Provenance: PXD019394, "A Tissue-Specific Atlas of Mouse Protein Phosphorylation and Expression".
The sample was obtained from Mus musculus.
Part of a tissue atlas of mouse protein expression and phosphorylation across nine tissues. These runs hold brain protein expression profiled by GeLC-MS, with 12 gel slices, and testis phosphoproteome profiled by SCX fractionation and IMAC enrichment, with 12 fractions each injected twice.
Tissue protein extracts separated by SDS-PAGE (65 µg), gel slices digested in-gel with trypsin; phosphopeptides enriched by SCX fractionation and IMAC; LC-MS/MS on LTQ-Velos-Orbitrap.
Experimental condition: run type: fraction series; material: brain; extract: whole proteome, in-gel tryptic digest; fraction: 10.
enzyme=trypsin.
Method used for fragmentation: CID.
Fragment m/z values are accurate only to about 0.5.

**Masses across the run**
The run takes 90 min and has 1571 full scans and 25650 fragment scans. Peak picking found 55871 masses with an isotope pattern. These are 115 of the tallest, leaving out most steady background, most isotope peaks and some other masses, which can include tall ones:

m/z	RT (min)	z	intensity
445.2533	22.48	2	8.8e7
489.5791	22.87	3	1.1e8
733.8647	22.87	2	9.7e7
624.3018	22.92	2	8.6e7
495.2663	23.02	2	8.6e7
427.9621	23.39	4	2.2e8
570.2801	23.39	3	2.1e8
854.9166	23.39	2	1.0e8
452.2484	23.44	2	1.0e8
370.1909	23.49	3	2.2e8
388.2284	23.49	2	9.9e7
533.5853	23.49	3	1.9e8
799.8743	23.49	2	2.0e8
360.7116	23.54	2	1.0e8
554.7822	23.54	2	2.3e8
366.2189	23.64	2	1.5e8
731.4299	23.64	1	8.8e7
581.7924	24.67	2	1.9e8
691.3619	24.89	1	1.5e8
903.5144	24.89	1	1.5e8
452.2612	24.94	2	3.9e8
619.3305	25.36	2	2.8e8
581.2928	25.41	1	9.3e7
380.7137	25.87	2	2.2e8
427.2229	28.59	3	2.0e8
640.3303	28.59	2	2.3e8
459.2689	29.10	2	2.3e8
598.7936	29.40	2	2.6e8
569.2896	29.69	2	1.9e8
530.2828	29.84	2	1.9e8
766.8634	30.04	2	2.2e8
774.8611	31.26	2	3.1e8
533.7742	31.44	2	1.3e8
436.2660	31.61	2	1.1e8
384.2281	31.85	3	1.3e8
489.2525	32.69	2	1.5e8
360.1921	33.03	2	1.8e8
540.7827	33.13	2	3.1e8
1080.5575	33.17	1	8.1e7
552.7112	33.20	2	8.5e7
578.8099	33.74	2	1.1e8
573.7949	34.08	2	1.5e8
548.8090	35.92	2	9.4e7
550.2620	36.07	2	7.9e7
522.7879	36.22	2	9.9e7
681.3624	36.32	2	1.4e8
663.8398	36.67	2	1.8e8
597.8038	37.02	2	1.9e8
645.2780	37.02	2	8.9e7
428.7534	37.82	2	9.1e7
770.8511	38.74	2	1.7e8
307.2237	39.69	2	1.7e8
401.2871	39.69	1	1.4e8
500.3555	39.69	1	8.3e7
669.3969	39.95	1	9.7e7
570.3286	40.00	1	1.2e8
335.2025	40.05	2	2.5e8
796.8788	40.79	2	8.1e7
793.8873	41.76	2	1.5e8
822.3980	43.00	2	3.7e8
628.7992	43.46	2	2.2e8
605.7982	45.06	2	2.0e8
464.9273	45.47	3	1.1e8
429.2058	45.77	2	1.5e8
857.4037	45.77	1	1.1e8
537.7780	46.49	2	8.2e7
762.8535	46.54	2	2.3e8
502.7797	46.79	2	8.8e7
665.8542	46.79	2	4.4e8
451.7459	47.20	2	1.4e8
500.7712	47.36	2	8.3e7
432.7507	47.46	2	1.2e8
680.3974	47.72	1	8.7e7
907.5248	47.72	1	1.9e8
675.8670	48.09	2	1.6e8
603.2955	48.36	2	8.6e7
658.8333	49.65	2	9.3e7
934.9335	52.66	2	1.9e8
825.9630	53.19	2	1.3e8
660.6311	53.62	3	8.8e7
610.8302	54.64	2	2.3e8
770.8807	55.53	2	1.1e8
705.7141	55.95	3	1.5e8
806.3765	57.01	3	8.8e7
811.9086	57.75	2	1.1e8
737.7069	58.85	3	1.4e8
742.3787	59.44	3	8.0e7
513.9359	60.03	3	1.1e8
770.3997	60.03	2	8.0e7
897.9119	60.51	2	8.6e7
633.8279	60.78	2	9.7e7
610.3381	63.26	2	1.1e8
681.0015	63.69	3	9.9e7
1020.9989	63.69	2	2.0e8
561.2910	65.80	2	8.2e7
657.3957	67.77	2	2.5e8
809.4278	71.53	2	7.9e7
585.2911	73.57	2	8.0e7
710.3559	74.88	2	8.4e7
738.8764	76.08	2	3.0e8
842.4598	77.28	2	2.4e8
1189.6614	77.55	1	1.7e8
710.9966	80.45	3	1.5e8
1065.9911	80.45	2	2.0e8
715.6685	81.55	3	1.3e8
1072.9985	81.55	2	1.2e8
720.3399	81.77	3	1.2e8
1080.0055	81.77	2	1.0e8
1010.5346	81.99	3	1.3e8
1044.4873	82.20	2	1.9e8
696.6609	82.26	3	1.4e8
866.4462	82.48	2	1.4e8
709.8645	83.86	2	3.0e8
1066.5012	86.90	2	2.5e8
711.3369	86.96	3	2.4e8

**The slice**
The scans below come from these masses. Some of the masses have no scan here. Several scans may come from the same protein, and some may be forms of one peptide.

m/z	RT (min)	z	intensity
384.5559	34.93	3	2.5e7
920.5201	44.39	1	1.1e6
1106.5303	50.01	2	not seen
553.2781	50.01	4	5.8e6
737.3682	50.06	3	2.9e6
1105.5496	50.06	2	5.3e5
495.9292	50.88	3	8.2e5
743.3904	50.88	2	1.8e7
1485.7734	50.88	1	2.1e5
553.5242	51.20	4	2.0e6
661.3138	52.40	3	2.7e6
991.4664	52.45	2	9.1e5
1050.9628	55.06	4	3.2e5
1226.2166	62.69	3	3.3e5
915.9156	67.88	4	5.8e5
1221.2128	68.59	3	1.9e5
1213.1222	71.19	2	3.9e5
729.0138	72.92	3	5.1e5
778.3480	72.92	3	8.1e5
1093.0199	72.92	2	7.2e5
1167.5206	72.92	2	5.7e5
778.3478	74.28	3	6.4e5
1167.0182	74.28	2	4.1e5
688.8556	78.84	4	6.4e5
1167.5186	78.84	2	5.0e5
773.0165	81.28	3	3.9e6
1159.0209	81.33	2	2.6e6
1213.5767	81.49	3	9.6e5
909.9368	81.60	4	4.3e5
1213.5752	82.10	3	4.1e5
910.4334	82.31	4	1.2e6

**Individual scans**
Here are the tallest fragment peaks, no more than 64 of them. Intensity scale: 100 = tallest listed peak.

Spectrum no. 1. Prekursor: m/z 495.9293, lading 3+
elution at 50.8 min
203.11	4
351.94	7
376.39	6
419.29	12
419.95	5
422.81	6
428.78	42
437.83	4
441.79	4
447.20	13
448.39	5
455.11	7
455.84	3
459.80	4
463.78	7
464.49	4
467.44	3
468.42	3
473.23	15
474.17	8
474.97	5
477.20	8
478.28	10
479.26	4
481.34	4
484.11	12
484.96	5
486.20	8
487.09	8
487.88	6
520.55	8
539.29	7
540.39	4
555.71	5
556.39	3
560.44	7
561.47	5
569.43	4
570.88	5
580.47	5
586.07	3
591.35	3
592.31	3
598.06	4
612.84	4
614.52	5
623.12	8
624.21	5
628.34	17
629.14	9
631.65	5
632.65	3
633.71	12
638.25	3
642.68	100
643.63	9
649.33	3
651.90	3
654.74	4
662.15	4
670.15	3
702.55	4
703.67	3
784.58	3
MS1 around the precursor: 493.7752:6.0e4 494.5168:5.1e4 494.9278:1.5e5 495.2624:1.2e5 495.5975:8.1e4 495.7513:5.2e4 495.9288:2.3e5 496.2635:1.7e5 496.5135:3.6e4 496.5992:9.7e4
Putative peptide: AMPSNSPVAALAATGK
Confidence: high
From: Vesicle-associated membrane protein-associated protein B (Vapb, Q9QY76)
Peaks accounted for: 642.68 -> y(14) 2+, 473.23 -> a(5), 447.20 -> y(5), 484.11 -> b(5)-NH3 or y(11)-H2O 2+, 419.29 -> b(9)-H2O 2+, 520.55 -> b(11) 2+, 560.44 -> y(6), 376.39 -> y(4), 448.39 -> y(5) M+1, 702.55 -> y(8), 203.11 -> b(2)

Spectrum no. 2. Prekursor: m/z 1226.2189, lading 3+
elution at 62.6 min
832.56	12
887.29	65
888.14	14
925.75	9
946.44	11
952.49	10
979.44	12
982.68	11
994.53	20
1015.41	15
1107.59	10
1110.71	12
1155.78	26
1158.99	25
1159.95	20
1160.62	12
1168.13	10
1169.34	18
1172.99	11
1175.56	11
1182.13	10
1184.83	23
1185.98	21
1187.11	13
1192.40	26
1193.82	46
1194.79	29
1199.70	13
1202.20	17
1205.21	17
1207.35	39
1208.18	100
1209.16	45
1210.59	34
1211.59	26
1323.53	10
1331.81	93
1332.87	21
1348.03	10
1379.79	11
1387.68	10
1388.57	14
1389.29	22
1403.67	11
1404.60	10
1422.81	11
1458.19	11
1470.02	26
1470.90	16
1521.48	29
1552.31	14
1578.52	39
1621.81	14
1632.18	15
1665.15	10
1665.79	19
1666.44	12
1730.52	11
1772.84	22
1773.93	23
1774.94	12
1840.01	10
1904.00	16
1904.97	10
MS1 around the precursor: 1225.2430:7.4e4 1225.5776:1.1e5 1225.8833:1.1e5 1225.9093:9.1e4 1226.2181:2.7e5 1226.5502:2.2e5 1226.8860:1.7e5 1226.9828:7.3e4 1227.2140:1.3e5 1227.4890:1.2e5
Putative peptide: C[Carbamidomethyl]WSSDTYNPVPGVM[Oxidation]HGVPSSNNYQGGFGTTLMAK at M+1
Confidence: low
Other contenders: C[Carbamidomethyl]WSSDTYNPVPGVM[Oxidation]HGVPSSN[Deamidated]NYQGGFGTTLMAK - very low; C[Carbamidomethyl]WSSDTYNPVPGVM[Oxidation]HGVPSSNN[Deamidated]YQGGFGTTLMAK - very low; C[Carbamidomethyl]WSSDTYN[Deamidated]PVPGVM[Oxidation]HGVPSSNNYQGGFGTTLMAK - very low
From: 3-hydroxyisobutyrate dehydrogenase, mitochondrial (Hibadh, Q99L13)
Peaks accounted for, taking the likeliest candidate: 1331.81 -> y(26) 2+, 887.29 -> y(17) 2+, 1578.52 -> y(30) 2+, 1210.59 -> b(10), 1192.40 -> b(10)-H2O, 1211.59 -> b(10) M+1, 1773.93 -> y(17) M+1, 1772.84 -> y(17), 1202.20 -> b(22) 2+, 1904.00 -> b(17), 1621.81 -> y(31) 2+, 1388.57 -> y(27) 2+, 1110.71 -> y(11) or y(32) 3+, 982.68 -> y(10), 1665.15 -> y(32) 2+, 1387.68 -> y(13), 1348.03 -> b(24) 2+, 952.49 -> b(17) 2+, 1904.97 -> b(17) M+1

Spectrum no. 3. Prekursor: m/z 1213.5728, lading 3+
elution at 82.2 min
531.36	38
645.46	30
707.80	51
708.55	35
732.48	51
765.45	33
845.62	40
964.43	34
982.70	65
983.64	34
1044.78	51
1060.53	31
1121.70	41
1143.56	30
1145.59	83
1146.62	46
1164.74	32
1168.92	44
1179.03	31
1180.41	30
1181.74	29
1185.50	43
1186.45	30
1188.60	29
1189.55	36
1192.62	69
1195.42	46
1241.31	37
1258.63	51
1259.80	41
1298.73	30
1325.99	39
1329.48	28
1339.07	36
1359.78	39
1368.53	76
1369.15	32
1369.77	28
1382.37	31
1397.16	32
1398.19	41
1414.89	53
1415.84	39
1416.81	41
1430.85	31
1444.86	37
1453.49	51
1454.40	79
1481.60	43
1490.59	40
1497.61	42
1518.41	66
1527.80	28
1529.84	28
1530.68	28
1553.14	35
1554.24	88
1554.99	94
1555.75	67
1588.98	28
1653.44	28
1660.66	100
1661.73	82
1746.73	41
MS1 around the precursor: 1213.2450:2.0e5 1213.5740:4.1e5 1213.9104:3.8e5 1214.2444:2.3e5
Putative peptide: FENAAAGNKPEAVEVTFADFDGVLYHISNPN[Deamidated]GDK at M+1
Confidence: moderate
From: Actin-related protein 2/3 complex subunit 2 (Arpc2, Q9CVB6), if the peptide is right
Peaks accounted for: 1660.66 -> b(31) 2+, 1554.24 -> b(29) 2+, 1145.59 -> y(10), 1368.53 -> y(25) 2+, 982.70 -> y(9), 1414.89 -> y(13), 732.48 -> y(7), 1258.63 -> y(11), 1146.62 -> y(10) M+1, 1497.61 -> b(28) 2+, 1121.70 -> y(32) 3+, 1259.80 -> y(11) M+1, 1746.73 -> b(33) 2+, 845.62 -> y(8), 1415.84 -> y(13) M+1, 531.36 -> y(5), 983.64 -> y(9) M+1, 1397.16 -> b(26) 2+, 645.46 -> y(6), 1181.74 -> b(23)-H2O 2+, 1529.84 -> y(14), 1530.68 -> y(14) M+1, 1588.98 -> y(30) 2+, 1527.80 -> b(15)

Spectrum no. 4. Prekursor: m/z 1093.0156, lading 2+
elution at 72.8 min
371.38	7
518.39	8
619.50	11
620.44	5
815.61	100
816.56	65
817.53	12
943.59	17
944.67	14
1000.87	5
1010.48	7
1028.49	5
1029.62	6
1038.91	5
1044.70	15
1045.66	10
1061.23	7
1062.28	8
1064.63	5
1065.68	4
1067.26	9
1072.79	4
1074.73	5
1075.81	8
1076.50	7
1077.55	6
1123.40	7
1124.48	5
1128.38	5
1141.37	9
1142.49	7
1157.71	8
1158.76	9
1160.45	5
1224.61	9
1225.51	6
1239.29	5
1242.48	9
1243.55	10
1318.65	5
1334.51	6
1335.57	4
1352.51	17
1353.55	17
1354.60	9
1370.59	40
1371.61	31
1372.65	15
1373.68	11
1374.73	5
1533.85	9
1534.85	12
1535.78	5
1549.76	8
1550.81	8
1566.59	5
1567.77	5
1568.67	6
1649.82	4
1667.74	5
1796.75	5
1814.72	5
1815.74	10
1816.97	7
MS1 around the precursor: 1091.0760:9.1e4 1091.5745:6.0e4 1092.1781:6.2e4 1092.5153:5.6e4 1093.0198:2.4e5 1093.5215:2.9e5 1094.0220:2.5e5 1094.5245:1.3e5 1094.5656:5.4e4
Putative peptide: EMDYIC[Carbamidomethyl]SELTQPVTFPVR
Confidence: very high
From: Protein FAM151B (Fam151b, D3YUE4)
Peaks accounted for: 815.61 -> y(7), 816.56 -> y(7) M+1, 1370.59 -> b(11), 1371.61 -> b(11) M+1, 1352.51 -> b(11)-H2O, 1353.55 -> b(11)-NH3, 943.59 -> y(8), 1044.70 -> y(9), 619.50 -> y(5), 1045.66 -> y(9) M+1, 1242.48 -> b(10), 1224.61 -> b(10)-H2O, 1533.85 -> y(13), 1354.60 -> b(11)-NH3 M+1, 1141.37 -> b(9), 1157.71 -> y(10), 518.39 -> y(4), 1550.81 -> b(13)-NH3 M+1, 1549.76 -> b(13)-NH3, 1123.40 -> b(9)-H2O, 1142.49 -> b(9) M+1, 371.38 -> y(3), 1010.48 -> b(8)-H2O, 1225.51 -> b(10)-H2O M+1, 1566.59 -> b(13), 1667.74 -> b(14), 1814.72 -> b(15), 1796.75 -> b(15)-H2O, 620.44 -> y(5) M+1, 1124.48 -> b(9)-H2O M+1, 1567.77 -> b(13) M+1, 1649.82 -> b(14)-H2O

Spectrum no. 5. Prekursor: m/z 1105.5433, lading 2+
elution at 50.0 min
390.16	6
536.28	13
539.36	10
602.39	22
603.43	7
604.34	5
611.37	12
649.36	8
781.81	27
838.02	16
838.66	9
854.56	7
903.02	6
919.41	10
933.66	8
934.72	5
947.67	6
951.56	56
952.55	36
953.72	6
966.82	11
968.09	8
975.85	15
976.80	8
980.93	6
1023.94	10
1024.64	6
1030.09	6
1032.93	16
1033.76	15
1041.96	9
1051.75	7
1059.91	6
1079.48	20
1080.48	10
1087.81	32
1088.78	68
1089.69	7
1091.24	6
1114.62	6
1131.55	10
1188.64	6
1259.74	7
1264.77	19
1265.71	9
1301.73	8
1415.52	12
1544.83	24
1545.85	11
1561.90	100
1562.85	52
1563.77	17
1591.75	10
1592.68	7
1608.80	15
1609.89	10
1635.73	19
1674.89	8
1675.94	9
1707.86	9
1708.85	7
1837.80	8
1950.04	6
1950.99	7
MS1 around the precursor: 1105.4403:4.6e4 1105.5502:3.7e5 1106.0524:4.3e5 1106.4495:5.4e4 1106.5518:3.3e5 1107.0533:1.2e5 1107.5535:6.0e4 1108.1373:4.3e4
Putative peptide: C[Carbamidomethyl]VFELPAENAKPHDVEINK
Confidence: very high
From: Vesicle-associated membrane protein-associated protein B (Vapb, Q9QY76)
Peaks accounted for: 1561.90 -> y(14), 951.56 -> y(8), 1562.85 -> y(14) M+1, 952.55 -> y(8) M+1, 1544.83 -> y(14)-NH3, 602.39 -> y(5), 1264.77 -> y(11), 838.02 -> y(15) 2+, 1608.80 -> b(14), 536.28 -> b(4), 1545.85 -> y(14)-NH3 M+1, 1609.89 -> b(14) M+1, 1591.75 -> b(14)-NH3, 1131.55 -> b(10), 1265.71 -> y(11) M+1, 1707.86 -> b(15), 1675.94 -> y(15) M+1, 649.36 -> b(5), 1674.89 -> y(15), 933.66 -> y(8)-H2O, 854.56 -> y(7), 1592.68 -> b(14)-NH3 M+1, 603.43 -> y(5) M+1, 1259.74 -> b(11), 1708.85 -> b(15) M+1, 1950.04 -> b(17), 390.16 -> b(3)-NH3, 1114.62 -> b(10)-NH3, 934.72 -> y(8)-H2O M+1

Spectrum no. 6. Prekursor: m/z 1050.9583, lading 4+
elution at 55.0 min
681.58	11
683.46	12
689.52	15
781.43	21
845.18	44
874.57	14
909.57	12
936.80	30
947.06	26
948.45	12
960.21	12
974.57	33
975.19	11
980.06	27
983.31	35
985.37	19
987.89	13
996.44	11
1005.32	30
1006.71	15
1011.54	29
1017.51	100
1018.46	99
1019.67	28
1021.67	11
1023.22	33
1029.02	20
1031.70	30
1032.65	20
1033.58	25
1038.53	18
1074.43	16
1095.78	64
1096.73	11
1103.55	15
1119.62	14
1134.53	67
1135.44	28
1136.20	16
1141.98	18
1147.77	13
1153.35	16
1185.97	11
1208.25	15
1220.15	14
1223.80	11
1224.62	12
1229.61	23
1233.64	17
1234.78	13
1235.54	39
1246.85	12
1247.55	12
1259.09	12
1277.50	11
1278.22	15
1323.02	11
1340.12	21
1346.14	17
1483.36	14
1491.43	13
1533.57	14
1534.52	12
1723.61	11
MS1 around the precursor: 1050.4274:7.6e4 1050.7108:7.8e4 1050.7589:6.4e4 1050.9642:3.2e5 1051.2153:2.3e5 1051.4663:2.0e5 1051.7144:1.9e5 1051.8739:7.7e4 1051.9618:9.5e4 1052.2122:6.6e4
Putative peptide: NPHVQQAAQN[Deamidated]AAMGAAQGAMNQPQTQYSATPNYTYSNEM[Oxidation]
Confidence: very low
Other contenders: N[Deamidated]PHVQQAAQNAAMGAAQGAMNQPQTQYSATPNYTYSNEM[Oxidation] - very low; NPHVQQAAQ[Deamidated]NAAMGAAQGAMNQPQTQYSATPNYTYSNEM[Oxidation] - very low; NPHVQ[Deamidated]QAAQNAAMGAAQGAMNQPQTQYSATPNYTYSNEM[Oxidation] - very low
These differ only in where the modification sits.
From: Secretory carrier-associated membrane protein 5 (Scamp5, Q9JKD3), if the peptide is right
Peaks accounted for, taking the likeliest candidate: 1134.53 -> y(9), 1095.78 -> b(22) 2+, 1235.54 -> y(10), 1023.22 -> b(21)-H2O 2+, 974.57 -> b(9), 1135.44 -> y(9) M+1, 781.43 -> b(16) 2+, 1259.09 -> b(25) 2+, 909.57 -> b(19) 2+, 975.19 -> b(20) 2+

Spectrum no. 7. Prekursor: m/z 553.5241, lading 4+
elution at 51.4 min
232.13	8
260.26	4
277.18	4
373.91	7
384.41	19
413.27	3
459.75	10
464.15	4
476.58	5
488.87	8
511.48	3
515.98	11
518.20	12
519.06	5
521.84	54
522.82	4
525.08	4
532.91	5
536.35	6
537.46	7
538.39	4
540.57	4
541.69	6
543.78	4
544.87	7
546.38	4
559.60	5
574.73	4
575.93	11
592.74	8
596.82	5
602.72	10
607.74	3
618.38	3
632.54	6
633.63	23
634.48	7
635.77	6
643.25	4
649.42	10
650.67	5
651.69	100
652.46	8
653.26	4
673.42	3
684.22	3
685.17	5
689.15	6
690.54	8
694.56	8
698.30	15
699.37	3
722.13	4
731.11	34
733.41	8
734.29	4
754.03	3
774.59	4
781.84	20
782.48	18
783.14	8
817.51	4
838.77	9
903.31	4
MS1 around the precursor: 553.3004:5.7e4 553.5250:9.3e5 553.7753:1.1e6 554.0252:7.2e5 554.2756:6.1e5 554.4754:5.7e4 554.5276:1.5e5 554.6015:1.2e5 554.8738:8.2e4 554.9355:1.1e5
Putative peptide: C[Carbamidomethyl]VFELPAEN[Deamidated]AKPHDVEINK
Confidence: moderate
Other contenders: C[Carbamidomethyl]VFELPAENAKPHDVEIN[Deamidated]K - very low
These differ only in where the modification sits.
From: Vesicle-associated membrane protein-associated protein B (Vapb, Q9QY76)
Peaks accounted for, taking the likeliest candidate: 651.69 -> y(17) 3+, 521.84 -> y(14) 3+, 633.63 -> y(11) 2+, 781.84 -> y(14) 2+, 384.41 -> y(10) 3+, 698.30 -> y(12) 2+, 518.20 -> b(4)-H2O, 575.93 -> y(10) 2+, 649.42 -> b(5), 838.77 -> y(15) 2+, 733.41 -> y(13) 2+, 232.13 -> a(2), 536.35 -> b(4), 519.06 -> b(4)-H2O M+1, 817.51 -> b(7)

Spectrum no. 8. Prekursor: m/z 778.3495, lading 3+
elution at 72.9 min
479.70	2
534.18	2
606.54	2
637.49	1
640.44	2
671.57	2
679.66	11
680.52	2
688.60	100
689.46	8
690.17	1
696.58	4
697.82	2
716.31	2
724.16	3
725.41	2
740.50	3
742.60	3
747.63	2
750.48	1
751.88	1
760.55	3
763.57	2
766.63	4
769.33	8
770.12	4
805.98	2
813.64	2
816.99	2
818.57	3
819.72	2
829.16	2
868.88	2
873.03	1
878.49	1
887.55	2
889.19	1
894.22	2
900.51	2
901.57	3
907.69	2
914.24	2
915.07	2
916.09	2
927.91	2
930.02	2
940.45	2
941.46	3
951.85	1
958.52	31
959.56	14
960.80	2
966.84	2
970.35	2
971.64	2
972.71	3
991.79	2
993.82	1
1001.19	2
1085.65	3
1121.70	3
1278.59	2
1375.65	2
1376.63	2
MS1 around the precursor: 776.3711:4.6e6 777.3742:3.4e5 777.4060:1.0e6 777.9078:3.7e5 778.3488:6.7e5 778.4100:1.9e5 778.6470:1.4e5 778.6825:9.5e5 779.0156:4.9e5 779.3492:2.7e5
Putative peptide: FMVQSM[Oxidation]FAPPDTSDMEAVWK
Confidence: low
Other contenders: FM[Oxidation]VQSMFAPPDTSDMEAVWK - low
These differ only in where the modification sits.
From: Vesicle-associated membrane protein-associated protein B (Vapb, Q9QY76)
Peaks accounted for, taking the likeliest candidate: 688.60 -> y(12) 2+, 958.52 -> b(8), 959.56 -> b(8) M+1, 679.66 -> y(12)-H2O 2+, 740.50 -> b(6), 941.46 -> b(8)-NH3, 724.16 -> y(13) 2+, 1001.19 -> b(18) 2+, 763.57 -> y(6), 916.09 -> b(16) 2+, 1278.59 -> y(11)

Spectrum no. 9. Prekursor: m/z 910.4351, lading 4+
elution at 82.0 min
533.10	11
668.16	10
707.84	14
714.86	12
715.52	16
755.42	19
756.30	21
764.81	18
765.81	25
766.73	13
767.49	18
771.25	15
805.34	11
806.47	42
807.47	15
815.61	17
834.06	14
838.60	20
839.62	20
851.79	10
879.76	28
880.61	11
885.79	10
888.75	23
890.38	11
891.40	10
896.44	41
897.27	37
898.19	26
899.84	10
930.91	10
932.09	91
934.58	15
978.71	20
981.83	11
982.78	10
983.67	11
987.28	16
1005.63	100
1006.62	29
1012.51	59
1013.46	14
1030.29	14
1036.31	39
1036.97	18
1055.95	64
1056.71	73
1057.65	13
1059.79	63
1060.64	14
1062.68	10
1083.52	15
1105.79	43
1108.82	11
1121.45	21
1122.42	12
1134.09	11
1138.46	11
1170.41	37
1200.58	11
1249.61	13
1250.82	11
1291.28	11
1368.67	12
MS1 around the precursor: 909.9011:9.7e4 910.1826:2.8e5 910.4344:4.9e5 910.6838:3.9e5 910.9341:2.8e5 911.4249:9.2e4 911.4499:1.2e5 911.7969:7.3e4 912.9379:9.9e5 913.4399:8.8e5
Putative peptide: FENAAAGNKPEAVEVTFADFDGVLYHISNPN[Deamidated]GDK at M+1
Confidence: low
Other contenders: FENAAAGN[Deamidated]KPEAVEVTFADFDGVLYHISNPN[Deamidated]GDK - very low
The extra dalton could be deamidation or an isotope peak.
From: Actin-related protein 2/3 complex subunit 2 (Arpc2, Q9CVB6), if the peptide is right
Peaks accounted for, taking the likeliest candidate: 1005.63 -> y(18) 2+, 932.09 -> y(17) 2+, 1055.95 -> y(19) 2+, 1059.79 -> y(30) 3+, 1012.51 -> y(28) 3+, 1105.79 -> y(20) 2+, 896.44 -> y(16) 2+, 1170.41 -> y(21) 2+, 888.75 -> b(17) 2+, 1121.45 -> y(32) 3+, 714.86 -> b(14) 2+, 1200.58 -> b(12), 533.10 -> b(5), 981.83 -> b(19) 2+

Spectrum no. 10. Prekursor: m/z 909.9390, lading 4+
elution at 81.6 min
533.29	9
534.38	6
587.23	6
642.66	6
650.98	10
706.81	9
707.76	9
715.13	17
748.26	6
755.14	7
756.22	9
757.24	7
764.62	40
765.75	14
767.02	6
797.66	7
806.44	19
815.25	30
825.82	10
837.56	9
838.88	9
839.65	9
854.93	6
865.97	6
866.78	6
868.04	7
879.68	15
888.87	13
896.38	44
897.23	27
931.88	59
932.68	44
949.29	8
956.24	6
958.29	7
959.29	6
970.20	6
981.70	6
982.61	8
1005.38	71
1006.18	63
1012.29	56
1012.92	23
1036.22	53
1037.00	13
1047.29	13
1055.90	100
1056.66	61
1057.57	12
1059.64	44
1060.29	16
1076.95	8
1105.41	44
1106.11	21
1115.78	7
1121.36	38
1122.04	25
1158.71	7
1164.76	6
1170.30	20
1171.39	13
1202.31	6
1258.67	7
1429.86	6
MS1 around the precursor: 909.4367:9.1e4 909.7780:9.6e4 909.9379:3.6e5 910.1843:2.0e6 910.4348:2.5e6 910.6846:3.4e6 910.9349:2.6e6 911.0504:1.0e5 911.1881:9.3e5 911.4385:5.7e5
Putative peptide: FENAAAGNKPEAVEVTFADFDGVLYHISNPNGDK
Confidence: high
From: Actin-related protein 2/3 complex subunit 2 (Arpc2, Q9CVB6)
Peaks accounted for: 1055.90 -> y(19) 2+, 1005.38 -> y(18) 2+, 931.88 -> y(17) 2+ or b(26) 3+, 1012.29 -> y(28) 3+, 1059.64 -> y(30) 3+, 1105.41 -> y(20) 2+, 764.62 -> b(15) 2+, 1121.36 -> y(32) 3+, 815.25 -> b(16) 2+, 715.13 -> b(14) 2+, 888.87 -> b(17) 2+, 533.29 -> b(5), 982.61 -> b(10)-H2O, 587.23 -> b(6)-NH3

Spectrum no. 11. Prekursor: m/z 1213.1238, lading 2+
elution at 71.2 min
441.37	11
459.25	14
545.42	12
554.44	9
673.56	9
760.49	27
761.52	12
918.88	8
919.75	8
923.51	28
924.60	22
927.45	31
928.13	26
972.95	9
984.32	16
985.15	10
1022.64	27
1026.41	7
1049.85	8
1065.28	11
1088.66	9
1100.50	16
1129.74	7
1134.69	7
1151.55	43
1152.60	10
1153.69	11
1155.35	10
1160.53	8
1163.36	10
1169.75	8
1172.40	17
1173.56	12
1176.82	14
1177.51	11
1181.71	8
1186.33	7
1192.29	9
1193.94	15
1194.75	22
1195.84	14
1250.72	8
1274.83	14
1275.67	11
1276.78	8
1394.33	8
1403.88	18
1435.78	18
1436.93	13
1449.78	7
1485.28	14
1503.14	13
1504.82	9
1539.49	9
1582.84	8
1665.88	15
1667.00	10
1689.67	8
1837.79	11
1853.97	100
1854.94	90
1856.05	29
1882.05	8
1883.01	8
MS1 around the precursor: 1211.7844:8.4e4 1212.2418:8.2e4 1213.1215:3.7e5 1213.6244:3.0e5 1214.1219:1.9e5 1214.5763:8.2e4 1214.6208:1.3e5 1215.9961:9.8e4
Putative peptide: IITMLPSSM[Oxidation]NAVEVYSGAN[Deamidated]GILK
Confidence: high
From: 3-hydroxyisobutyrate dehydrogenase, mitochondrial (Hibadh, Q99L13)
Peaks accounted for: 1853.97 -> y(18), 1854.94 -> y(18) M+1, 1151.55 -> y(11), 927.45 -> y(18) 2+, 923.51 -> y(9), 760.49 -> y(8), 1022.64 -> y(10), 1435.78 -> y(14), 1403.88 -> b(13), 984.32 -> y(19) 2+, 1665.88 -> b(15), 459.25 -> b(4), 1274.83 -> b(12), 1436.93 -> y(14) M+1, 761.52 -> y(8) M+1, 545.42 -> y(5), 441.37 -> b(4)-H2O, 1275.67 -> b(12) M+1, 1152.60 -> y(11) M+1, 1667.00 -> b(15) M+1, 554.44 -> b(5)-H2O, 673.56 -> y(7), 1582.84 -> y(15), 1049.85 -> y(20) 2+, 1250.72 -> y(12), 1134.69 -> y(11)-NH3

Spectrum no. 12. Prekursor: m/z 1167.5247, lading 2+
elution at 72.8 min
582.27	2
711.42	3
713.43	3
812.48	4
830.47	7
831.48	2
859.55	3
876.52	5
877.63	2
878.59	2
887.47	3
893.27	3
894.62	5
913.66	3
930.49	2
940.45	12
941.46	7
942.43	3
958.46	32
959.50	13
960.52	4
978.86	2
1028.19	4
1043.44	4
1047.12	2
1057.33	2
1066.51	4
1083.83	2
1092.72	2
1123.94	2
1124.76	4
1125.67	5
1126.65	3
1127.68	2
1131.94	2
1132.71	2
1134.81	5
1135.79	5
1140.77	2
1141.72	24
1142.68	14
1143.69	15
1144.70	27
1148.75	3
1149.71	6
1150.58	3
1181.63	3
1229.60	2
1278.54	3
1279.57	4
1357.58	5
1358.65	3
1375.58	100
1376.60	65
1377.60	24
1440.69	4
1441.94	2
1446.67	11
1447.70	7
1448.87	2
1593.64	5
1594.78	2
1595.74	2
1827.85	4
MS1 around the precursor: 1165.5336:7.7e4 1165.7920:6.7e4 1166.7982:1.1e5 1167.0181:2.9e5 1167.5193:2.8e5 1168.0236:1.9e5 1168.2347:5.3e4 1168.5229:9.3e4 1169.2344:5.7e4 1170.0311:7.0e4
Putative peptide: FMVQSM[Oxidation]FAPPDTSDMEAVWK at M+1
Confidence: very high
From: Vesicle-associated membrane protein-associated protein B (Vapb, Q9QY76)
Peaks accounted for: 1375.58 -> y(12), 1376.60 -> y(12) M+1, 958.46 -> b(8), 959.50 -> b(8) M+1, 940.45 -> b(8)-H2O, 1446.67 -> y(13), 1447.70 -> y(13) M+1, 1593.64 -> y(14), 1357.58 -> y(12)-H2O, 1827.85 -> y(16), 1066.51 -> y(9), 1278.54 -> y(11), 887.47 -> b(7), 1181.63 -> y(10), 1594.78 -> y(14) M+1, 930.49 -> a(8)

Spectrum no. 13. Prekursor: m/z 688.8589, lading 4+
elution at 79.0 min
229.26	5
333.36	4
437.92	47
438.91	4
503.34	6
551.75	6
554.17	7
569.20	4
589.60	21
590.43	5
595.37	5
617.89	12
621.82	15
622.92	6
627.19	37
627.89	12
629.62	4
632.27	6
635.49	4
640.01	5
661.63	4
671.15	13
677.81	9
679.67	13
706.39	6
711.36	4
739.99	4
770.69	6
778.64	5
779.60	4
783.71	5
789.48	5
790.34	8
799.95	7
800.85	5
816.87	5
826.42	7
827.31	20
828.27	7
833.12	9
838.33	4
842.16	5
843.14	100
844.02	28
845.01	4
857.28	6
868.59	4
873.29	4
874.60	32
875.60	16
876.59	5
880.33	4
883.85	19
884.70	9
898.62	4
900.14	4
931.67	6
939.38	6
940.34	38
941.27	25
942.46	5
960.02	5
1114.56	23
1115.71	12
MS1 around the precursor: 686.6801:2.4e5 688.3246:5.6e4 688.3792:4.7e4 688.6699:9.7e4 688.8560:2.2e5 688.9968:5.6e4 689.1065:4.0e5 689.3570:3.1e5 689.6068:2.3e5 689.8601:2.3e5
Putative peptide: M[Oxidation]C[Carbamidomethyl]LAADVPLIESGTAGYLGQVTTIKK
Confidence: low
From: SUMO-activating enzyme subunit 2 (Uba2, Q9Z1F9), if the peptide is right
Peaks accounted for: 437.92 -> y(8) 2+ or b(8) 2+, 940.34 -> y(18) 2+ or b(18) 2+, 627.19 -> y(18) 3+, 874.60 -> y(8), 589.60 -> y(17) 3+, 827.31 -> y(16) 2+, 883.85 -> y(17) 2+ or b(17) 2+, 875.60 -> y(8) M+1

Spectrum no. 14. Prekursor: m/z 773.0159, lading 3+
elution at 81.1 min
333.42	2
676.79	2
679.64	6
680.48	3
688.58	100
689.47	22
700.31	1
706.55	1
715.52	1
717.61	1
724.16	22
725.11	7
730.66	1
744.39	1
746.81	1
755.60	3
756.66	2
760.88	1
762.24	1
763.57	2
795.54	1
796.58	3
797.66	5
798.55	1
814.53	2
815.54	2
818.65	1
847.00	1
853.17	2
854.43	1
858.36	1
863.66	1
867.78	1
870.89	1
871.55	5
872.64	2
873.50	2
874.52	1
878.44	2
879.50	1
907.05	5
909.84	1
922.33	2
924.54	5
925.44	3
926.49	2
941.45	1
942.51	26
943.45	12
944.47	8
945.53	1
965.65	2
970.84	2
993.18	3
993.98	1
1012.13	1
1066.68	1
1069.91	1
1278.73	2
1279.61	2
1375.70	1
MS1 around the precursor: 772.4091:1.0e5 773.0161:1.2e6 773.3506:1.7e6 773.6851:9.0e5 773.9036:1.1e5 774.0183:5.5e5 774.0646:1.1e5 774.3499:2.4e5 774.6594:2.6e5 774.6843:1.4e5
Putative peptide: FMVQSMFAPPDTSDMEAVWK
Confidence: very high
From: Vesicle-associated membrane protein-associated protein B (Vapb, Q9QY76)
Peaks accounted for: 688.58 -> y(12) 2+, 942.51 -> b(8), 724.16 -> y(13) 2+, 943.45 -> b(8) M+1, 679.64 -> y(12)-H2O 2+, 871.55 -> b(7), 924.54 -> b(8)-H2O, 797.66 -> y(14) 2+, 993.18 -> b(18) 2+, 965.65 -> y(8), 872.64 -> b(7) M+1, 1278.73 -> y(11), 1279.61 -> y(11) M+1, 878.44 -> y(7), 879.50 -> y(7) M+1

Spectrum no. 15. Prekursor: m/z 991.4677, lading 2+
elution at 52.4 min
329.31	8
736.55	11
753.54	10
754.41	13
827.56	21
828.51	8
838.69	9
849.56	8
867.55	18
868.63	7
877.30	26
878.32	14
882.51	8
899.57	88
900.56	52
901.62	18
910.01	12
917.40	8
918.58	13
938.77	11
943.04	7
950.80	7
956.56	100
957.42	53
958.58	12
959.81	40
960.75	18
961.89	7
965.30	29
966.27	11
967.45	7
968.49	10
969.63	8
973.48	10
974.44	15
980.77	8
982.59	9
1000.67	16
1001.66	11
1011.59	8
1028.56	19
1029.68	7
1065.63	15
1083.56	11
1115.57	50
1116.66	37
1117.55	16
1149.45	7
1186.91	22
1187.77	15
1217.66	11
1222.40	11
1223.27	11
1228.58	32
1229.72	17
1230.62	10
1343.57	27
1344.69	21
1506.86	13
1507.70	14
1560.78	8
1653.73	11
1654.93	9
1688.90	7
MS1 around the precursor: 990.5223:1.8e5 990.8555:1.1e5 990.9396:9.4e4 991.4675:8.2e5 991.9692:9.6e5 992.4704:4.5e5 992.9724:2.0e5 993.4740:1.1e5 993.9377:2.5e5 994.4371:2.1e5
Putative peptide: TQVFYDISEPQNHEFK
Confidence: very high
From: Protein FAM151B (Fam151b, D3YUE4)
Peaks accounted for: 899.57 -> y(7), 900.56 -> y(7) M+1, 1115.57 -> y(9), 1116.66 -> y(9) M+1, 1228.58 -> y(10), 1343.57 -> y(11), 877.30 -> y(14) 2+, 1344.69 -> y(11) M+1, 827.56 -> y(13) 2+, 1028.56 -> y(8), 867.55 -> b(7), 1229.72 -> y(10) M+1, 1065.63 -> b(9)-H2O, 1507.70 -> y(12) M+1, 1506.86 -> y(12), 754.41 -> b(6), 918.58 -> b(15) 2+, 1653.73 -> y(13), 736.55 -> b(6)-H2O, 1083.56 -> b(9), 1654.93 -> y(13) M+1, 982.59 -> precursor-H2O 2+, 329.31 -> b(3), 882.51 -> y(7)-NH3, 849.56 -> b(7)-H2O, 1011.59 -> y(8)-NH3, 868.63 -> b(7) M+1, 1029.68 -> y(8) M+1, 1688.90 -> b(14)

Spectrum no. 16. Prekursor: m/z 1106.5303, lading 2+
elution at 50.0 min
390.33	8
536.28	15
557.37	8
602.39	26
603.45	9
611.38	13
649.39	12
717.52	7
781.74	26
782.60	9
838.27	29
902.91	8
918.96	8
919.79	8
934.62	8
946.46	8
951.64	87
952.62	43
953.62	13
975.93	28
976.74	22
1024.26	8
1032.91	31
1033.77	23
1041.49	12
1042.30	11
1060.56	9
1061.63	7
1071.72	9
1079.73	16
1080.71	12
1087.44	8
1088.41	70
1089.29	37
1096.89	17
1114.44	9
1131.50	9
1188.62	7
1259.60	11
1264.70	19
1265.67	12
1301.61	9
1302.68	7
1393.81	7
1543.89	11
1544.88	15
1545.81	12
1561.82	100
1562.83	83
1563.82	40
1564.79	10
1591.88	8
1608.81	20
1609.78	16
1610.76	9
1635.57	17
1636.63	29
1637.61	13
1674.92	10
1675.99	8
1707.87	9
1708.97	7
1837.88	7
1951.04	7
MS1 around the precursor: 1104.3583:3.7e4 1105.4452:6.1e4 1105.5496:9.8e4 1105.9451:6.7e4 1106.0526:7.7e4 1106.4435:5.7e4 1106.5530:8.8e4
Putative peptide: C[Carbamidomethyl]VFELPAENAKPHDVEIN[Deamidated]K at M+1
Confidence: moderate
Other contenders: C[Carbamidomethyl]VFELPAEN[Deamidated]AKPHDVEINK at M+1 - very low
From: Vesicle-associated membrane protein-associated protein B (Vapb, Q9QY76)
Peaks accounted for, taking the likeliest candidate: 1562.83 -> y(14), 1563.82 -> y(14) M+1, 1032.91 -> b(18) 2+, 1608.81 -> b(14), 1096.89 -> precursor-H2O 2+, 1609.78 -> b(14) M+1, 1544.88 -> y(14)-H2O, 536.28 -> b(4), 1545.81 -> y(14)-H2O M+1, 649.39 -> b(5), 1259.60 -> b(11), 1060.56 -> b(9), 1131.50 -> b(10), 1114.44 -> b(10)-NH3, 1707.87 -> b(15), 1591.88 -> b(14)-NH3, 934.62 -> y(8)-H2O, 390.33 -> b(3)-NH3, 918.96 -> b(16) 2+, 946.46 -> b(8), 902.91 -> y(16) 2+, 1708.97 -> b(15) M+1, 1061.63 -> b(9) M+1

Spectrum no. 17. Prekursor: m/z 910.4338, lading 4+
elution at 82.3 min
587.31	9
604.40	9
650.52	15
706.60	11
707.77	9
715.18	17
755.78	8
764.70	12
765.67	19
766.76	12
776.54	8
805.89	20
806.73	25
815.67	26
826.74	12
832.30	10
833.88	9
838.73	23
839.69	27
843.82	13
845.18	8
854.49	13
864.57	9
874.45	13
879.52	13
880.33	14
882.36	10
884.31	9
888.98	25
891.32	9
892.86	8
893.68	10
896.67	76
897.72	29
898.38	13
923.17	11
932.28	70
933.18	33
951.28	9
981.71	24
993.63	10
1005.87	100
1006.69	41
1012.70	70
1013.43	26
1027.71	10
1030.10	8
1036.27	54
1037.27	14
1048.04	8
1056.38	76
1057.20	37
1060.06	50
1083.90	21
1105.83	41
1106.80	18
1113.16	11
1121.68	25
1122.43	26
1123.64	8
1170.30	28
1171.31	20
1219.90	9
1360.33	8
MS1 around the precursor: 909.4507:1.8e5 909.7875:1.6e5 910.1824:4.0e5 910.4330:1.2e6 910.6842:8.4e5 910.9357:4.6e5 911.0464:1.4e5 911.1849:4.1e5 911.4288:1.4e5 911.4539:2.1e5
Putative peptide: FENAAAGN[Deamidated]KPEAVEVTFADFDGVLYHISNPN[Deamidated]GDK
Confidence: low
Other contenders: FEN[Deamidated]AAAGNKPEAVEVTFADFDGVLYHISNPN[Deamidated]GDK - very low; FENAAAGN[Deamidated]KPEAVEVTFADFDGVLYHISN[Deamidated]PNGDK - very low; FEN[Deamidated]AAAGNKPEAVEVTFADFDGVLYHISN[Deamidated]PNGDK - very low
These differ only in where the modification sits.
From: Actin-related protein 2/3 complex subunit 2 (Arpc2, Q9CVB6)
Peaks accounted for, taking the likeliest candidate: 1005.87 -> y(18) 2+, 1056.38 -> y(19) 2+, 896.67 -> y(16) 2+, 1012.70 -> y(28) 3+, 932.28 -> y(17) 2+ or b(26) 3+, 1036.27 -> y(29) 3+, 1060.06 -> y(30) 3+, 1105.83 -> y(20) 2+, 1170.30 -> y(21) 2+, 815.67 -> b(16) 2+, 888.98 -> b(17) 2+, 1113.16 -> b(21) 2+, 1219.90 -> y(22) 2+, 604.40 -> b(6), 845.18 -> y(8)

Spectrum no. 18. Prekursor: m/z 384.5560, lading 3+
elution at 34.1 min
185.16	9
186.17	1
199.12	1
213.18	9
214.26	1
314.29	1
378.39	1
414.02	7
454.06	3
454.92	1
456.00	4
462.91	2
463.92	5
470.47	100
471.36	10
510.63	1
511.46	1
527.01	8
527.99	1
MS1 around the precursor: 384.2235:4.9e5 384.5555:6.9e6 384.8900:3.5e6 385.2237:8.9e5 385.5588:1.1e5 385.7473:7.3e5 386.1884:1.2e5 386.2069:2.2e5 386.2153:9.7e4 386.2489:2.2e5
Putative peptide: KILTPEASHR
Confidence: low
From: Isoform 4 of Microtubule-actin cross-linking factor 1, isoforms 1/2/3/4 (Macf1, Q9QXZ0-4), if the peptide is right
Peaks accounted for: 470.47 -> y(4), 471.36 -> y(4) M+1, 456.00 -> y(8) 2+

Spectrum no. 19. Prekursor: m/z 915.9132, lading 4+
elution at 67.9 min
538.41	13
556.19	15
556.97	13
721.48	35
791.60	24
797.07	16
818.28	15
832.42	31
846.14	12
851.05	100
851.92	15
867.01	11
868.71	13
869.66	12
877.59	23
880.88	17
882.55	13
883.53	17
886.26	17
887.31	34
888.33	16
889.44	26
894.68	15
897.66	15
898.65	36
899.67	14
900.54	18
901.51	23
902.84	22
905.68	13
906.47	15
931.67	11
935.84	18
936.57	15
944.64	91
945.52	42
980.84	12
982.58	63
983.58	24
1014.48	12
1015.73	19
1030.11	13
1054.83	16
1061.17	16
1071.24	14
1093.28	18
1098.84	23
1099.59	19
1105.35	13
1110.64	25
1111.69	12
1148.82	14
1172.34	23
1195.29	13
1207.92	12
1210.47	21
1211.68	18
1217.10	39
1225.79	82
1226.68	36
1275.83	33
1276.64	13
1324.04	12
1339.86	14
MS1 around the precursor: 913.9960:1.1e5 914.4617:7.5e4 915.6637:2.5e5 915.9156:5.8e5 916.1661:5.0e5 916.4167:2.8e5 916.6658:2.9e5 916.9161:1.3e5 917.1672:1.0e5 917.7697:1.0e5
Putative peptide: C[Carbamidomethyl]WSSDTYNPVPGVMHGVPSSN[Deamidated]NYQGGFGTTLMAK
Confidence: very low
Other contenders: C[Carbamidomethyl]WSSDTYNPVPGVMHGVPSSNNYQGGFGTTLMAK at M+1 - very low; C[Carbamidomethyl]WSSDTYNPVPGVMHGVPSSNN[Deamidated]YQGGFGTTLMAK - very low; C[Carbamidomethyl]WSSDTYNPVPGVMHGVPSSNNYQ[Deamidated]GGFGTTLMAK - very low
From: 3-hydroxyisobutyrate dehydrogenase, mitochondrial (Hibadh, Q99L13), if the peptide is right
Peaks accounted for, taking the likeliest candidate: 851.05 -> y(25) 3+, 944.64 -> b(17) 2+, 982.58 -> y(10), 721.48 -> y(7), 887.31 -> y(17) 2+, 1275.83 -> y(25) 2+, 1110.64 -> y(11), 983.58 -> y(10) M+1, 1210.47 -> b(10), 1099.59 -> y(21) 2+, 900.54 -> b(7), 868.71 -> y(8), 1111.69 -> y(11) M+1, 1014.48 -> b(8)

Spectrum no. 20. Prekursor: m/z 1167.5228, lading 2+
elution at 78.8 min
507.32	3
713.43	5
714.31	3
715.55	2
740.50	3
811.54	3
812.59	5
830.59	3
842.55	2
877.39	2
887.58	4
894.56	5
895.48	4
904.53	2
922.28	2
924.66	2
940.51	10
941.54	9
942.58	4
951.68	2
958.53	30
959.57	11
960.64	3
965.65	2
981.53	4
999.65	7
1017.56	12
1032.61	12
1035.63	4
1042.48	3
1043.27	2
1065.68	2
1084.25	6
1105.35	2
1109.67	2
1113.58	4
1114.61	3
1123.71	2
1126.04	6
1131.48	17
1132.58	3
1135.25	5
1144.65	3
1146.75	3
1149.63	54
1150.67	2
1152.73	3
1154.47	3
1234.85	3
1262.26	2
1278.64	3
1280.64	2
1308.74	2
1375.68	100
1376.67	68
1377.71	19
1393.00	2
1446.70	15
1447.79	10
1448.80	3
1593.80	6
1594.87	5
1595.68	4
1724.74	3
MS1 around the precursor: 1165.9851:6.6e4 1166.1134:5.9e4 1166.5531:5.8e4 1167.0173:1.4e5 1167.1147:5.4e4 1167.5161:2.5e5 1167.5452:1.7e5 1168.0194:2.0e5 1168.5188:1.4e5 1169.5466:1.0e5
Putative peptide: FM[Oxidation]VQSMFAPPDTSDMEAVWK at M+1
Confidence: moderate
Other contenders: FMVQSM[Oxidation]FAPPDTSDMEAVWK at M+1 - very low
These differ only in where the modification sits.
From: Vesicle-associated membrane protein-associated protein B (Vapb, Q9QY76)
Peaks accounted for, taking the likeliest candidate: 1375.68 -> y(12), 1376.67 -> y(12) M+1, 958.53 -> b(8), 1446.70 -> y(13), 959.57 -> b(8) M+1, 940.51 -> b(8)-H2O, 1447.79 -> y(13) M+1, 1593.80 -> y(14), 1594.87 -> y(14) M+1, 887.58 -> b(7), 740.50 -> b(6), 1278.64 -> y(11), 1724.74 -> y(15), 1152.73 -> b(10), 965.65 -> y(8)

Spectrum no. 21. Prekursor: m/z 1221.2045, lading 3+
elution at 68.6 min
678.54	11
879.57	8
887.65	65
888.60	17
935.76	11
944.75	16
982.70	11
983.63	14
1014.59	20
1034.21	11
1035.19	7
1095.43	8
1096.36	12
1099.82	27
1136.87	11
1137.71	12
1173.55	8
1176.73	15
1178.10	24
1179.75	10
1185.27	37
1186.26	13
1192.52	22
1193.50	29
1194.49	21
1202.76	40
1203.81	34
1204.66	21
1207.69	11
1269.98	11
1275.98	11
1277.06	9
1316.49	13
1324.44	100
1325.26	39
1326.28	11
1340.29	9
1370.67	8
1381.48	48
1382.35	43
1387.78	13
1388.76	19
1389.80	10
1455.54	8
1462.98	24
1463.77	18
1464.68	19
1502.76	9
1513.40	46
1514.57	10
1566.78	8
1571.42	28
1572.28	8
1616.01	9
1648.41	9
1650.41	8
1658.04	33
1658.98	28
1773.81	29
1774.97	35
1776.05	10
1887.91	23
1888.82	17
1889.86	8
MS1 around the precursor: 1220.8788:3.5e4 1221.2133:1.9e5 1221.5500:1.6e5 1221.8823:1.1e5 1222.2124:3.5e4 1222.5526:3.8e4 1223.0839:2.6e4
Putative peptide: C[Carbamidomethyl]WSSDTYNPVPGVMHGVPSSN[Deamidated]NYQ[Deamidated]GGFGTTLMAK
Confidence: very low
Other contenders: C[Carbamidomethyl]WSSDTYNPVPGVMHGVPSSNN[Deamidated]YQ[Deamidated]GGFGTTLMAK - very low; C[Carbamidomethyl]WSSDTYNPVPGVMHGVPSSN[Deamidated]N[Deamidated]YQGGFGTTLMAK - very low; C[Carbamidomethyl]WSSDTYN[Deamidated]PVPGVMHGVPSSNN[Deamidated]YQGGFGTTLMAK - very low
These differ only in where the modification sits.
From: 3-hydroxyisobutyrate dehydrogenase, mitochondrial (Hibadh, Q99L13), if the peptide is right
Peaks accounted for, taking the likeliest candidate: 1324.44 -> y(26) 2+, 1381.48 -> y(27) 2+, 1774.97 -> y(17), 1193.50 -> b(10)-NH3, 1571.42 -> y(30) 2+, 1178.10 -> y(23) 2+, 1887.91 -> b(17), 1192.52 -> b(10)-H2O, 1194.49 -> b(10)-NH3 M+1, 1014.59 -> b(8), 1388.76 -> y(13), 1888.82 -> b(17) M+1, 944.75 -> b(17) 2+, 1137.71 -> b(21) 2+, 935.76 -> b(17)-H2O 2+, 982.70 -> y(10), 1275.98 -> b(23) 2+ or y(25) 2+, 1389.80 -> y(13) M+1, 1776.05 -> y(17) M+1, 1648.41 -> b(31)-H2O 2+, 1566.78 -> a(14), 1370.67 -> y(13)-H2O

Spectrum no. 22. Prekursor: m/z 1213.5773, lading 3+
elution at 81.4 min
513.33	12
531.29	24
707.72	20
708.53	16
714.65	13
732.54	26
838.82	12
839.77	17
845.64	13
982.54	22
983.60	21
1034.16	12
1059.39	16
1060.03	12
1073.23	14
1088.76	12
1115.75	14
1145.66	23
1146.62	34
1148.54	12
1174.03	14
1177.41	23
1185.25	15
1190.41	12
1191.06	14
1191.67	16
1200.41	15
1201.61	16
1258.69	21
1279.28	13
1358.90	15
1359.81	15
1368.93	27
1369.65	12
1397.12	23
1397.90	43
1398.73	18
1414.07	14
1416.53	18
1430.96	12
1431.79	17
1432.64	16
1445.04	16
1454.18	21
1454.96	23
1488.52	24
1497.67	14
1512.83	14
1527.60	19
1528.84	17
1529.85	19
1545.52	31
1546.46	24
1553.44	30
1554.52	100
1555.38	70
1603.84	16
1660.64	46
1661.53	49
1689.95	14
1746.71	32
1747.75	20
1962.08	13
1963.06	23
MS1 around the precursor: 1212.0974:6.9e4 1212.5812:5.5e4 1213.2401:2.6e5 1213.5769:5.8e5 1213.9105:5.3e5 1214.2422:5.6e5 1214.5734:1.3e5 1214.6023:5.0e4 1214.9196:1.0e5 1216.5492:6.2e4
Putative peptide: FENAAAGNKPEAVEVTFADFDGVLYHISNPN[Deamidated]GDK at M+1
Confidence: very low
Other contenders: FEN[Deamidated]AAAGNKPEAVEVTFADFDGVLYHISNPN[Deamidated]GDK - very low; FENAAAGN[Deamidated]KPEAVEVTFADFDGVLYHISNPN[Deamidated]GDK - very low
From: Actin-related protein 2/3 complex subunit 2 (Arpc2, Q9CVB6), if the peptide is right
Peaks accounted for, taking the likeliest candidate: 1554.52 -> b(29) 2+, 1660.64 -> b(31) 2+, 1746.71 -> b(33) 2+, 1545.52 -> b(29)-H2O 2+, 1553.44 -> y(29) 2+, 531.29 -> y(5), 1397.12 -> b(26) 2+, 1145.66 -> y(10), 982.54 -> y(9), 1258.69 -> y(11), 1454.18 -> b(27) 2+, 1529.85 -> y(14), 1512.83 -> y(14)-NH3, 1497.67 -> b(28) 2+, 1962.08 -> b(19), 513.33 -> y(5)-H2O

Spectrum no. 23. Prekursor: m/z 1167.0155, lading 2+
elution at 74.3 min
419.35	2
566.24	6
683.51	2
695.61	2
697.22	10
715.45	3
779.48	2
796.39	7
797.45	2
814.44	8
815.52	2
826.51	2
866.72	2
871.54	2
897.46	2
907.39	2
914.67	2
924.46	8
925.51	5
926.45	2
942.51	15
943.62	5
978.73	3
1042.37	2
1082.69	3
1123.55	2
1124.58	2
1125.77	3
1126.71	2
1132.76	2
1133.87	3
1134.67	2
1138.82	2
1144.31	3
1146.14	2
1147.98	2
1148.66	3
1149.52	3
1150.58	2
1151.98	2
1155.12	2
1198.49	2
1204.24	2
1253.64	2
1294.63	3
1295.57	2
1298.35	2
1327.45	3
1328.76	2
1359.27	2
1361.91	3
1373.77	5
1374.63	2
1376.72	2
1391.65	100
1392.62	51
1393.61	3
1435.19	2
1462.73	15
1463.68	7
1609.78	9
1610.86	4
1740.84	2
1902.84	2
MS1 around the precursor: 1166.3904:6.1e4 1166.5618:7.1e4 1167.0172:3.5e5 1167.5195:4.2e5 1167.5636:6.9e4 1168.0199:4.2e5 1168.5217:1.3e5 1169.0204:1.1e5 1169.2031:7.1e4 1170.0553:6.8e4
Putative peptide: FMVQSMFAPPDTSDM[Oxidation]EAVWK
Confidence: high
From: Vesicle-associated membrane protein-associated protein B (Vapb, Q9QY76)
Peaks accounted for: 1391.65 -> y(12), 1392.62 -> y(12) M+1, 942.51 -> b(8), 1462.73 -> y(13), 1609.78 -> y(14), 924.46 -> b(8)-H2O, 796.39 -> y(14)-H2O 2+, 1463.68 -> y(13) M+1, 943.62 -> b(8) M+1, 1373.77 -> y(12)-H2O, 1610.86 -> y(14) M+1, 978.73 -> y(17) 2+, 1294.63 -> y(11), 1082.69 -> y(9), 779.48 -> y(6), 1295.57 -> y(11) M+1

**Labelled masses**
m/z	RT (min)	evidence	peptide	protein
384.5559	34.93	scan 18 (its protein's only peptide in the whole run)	KILTPEASHR (uncertain)	Macf1, if the peptide is right (rests on one peptide)
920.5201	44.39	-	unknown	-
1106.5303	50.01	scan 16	C[Carbamidomethyl]VFELPAENAKPHDVEIN[Deamidated]K at M+1 (uncertain)	Vapb
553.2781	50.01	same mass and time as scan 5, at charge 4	C[Carbamidomethyl]VFELPAENAKPHDVEINK	Vapb
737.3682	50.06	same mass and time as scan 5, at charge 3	C[Carbamidomethyl]VFELPAENAKPHDVEINK	Vapb
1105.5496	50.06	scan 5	C[Carbamidomethyl]VFELPAENAKPHDVEINK	Vapb
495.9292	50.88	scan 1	AMPSNSPVAALAATGK	Vapb
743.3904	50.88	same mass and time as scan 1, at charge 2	AMPSNSPVAALAATGK	Vapb
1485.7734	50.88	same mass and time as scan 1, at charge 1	AMPSNSPVAALAATGK	Vapb
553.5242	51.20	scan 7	C[Carbamidomethyl]VFELPAEN[Deamidated]AKPHDVEINK (site uncertain)	Vapb
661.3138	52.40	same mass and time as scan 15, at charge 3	TQVFYDISEPQNHEFK	Fam151b
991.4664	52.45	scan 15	TQVFYDISEPQNHEFK	Fam151b
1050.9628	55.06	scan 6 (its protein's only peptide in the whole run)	NPHVQQAAQN[Deamidated]AAMGAAQGAMNQPQTQYSATPNYTYSNEM[Oxidation] (only a guess)	Scamp5, if the peptide is right (rests on one peptide)
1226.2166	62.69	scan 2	C[Carbamidomethyl]WSSDTYNPVPGVM[Oxidation]HGVPSSNNYQGGFGTTLMAK at M+1 (modification uncertain)	Hibadh
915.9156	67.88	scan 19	C[Carbamidomethyl]WSSDTYNPVPGVMHGVPSSN[Deamidated]NYQGGFGTTLMAK (only a guess)	Hibadh, if the peptide is right
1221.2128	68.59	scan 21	C[Carbamidomethyl]WSSDTYNPVPGVMHGVPSSN[Deamidated]NYQ[Deamidated]GGFGTTLMAK (only a guess)	Hibadh, if the peptide is right
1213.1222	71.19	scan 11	IITMLPSSM[Oxidation]NAVEVYSGAN[Deamidated]GILK	Hibadh
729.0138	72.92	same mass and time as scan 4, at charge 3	EMDYIC[Carbamidomethyl]SELTQPVTFPVR	Fam151b
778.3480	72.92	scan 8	FMVQSM[Oxidation]FAPPDTSDMEAVWK (site uncertain)	Vapb
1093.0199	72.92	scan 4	EMDYIC[Carbamidomethyl]SELTQPVTFPVR	Fam151b
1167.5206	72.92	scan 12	FMVQSM[Oxidation]FAPPDTSDMEAVWK at M+1	Vapb
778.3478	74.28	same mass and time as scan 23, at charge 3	FMVQSMFAPPDTSDM[Oxidation]EAVWK	Vapb
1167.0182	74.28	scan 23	FMVQSMFAPPDTSDM[Oxidation]EAVWK	Vapb
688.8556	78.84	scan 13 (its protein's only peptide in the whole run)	M[Oxidation]C[Carbamidomethyl]LAADVPLIESGTAGYLGQVTTIKK (only a guess)	Uba2, if the peptide is right (rests on one peptide)
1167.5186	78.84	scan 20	FM[Oxidation]VQSMFAPPDTSDMEAVWK at M+1 (site uncertain)	Vapb
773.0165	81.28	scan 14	FMVQSMFAPPDTSDMEAVWK	Vapb
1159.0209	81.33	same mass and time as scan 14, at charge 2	FMVQSMFAPPDTSDMEAVWK	Vapb
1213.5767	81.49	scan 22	FENAAAGNKPEAVEVTFADFDGVLYHISNPN[Deamidated]GDK at M+1 (only a guess)	Arpc2, if the peptide is right
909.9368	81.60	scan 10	FENAAAGNKPEAVEVTFADFDGVLYHISNPNGDK	Arpc2
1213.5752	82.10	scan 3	FENAAAGNKPEAVEVTFADFDGVLYHISNPN[Deamidated]GDK at M+1 (uncertain)	Arpc2, if the peptide is right
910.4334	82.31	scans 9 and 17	FENAAAGNKPEAVEVTFADFDGVLYHISNPN[Deamidated]GDK at M+1 (uncertain)	Arpc2, if the peptide is right

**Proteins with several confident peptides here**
- Scans 1, 5, 7, 8, 12, 14, 16, 20 and 23: 3 peptides of Vesicle-associated membrane protein-associated protein B (Vapb, Q9QY76). These scans cover residues 88-107, 121-139 and 201-216 of its 243 residues.
- Scans 2 and 11: 2 peptides of 3-hydroxyisobutyrate dehydrogenase, mitochondrial (Hibadh, Q99L13). These scans cover residues 98-120 and 250-283 of its 335 residues. Scans 19 and 21 may belong here too.
- Scans 4 and 15: 2 peptides of Protein FAM151B (Fam151b, D3YUE4). These scans cover residues 187-204 and 252-267 of its 279 residues.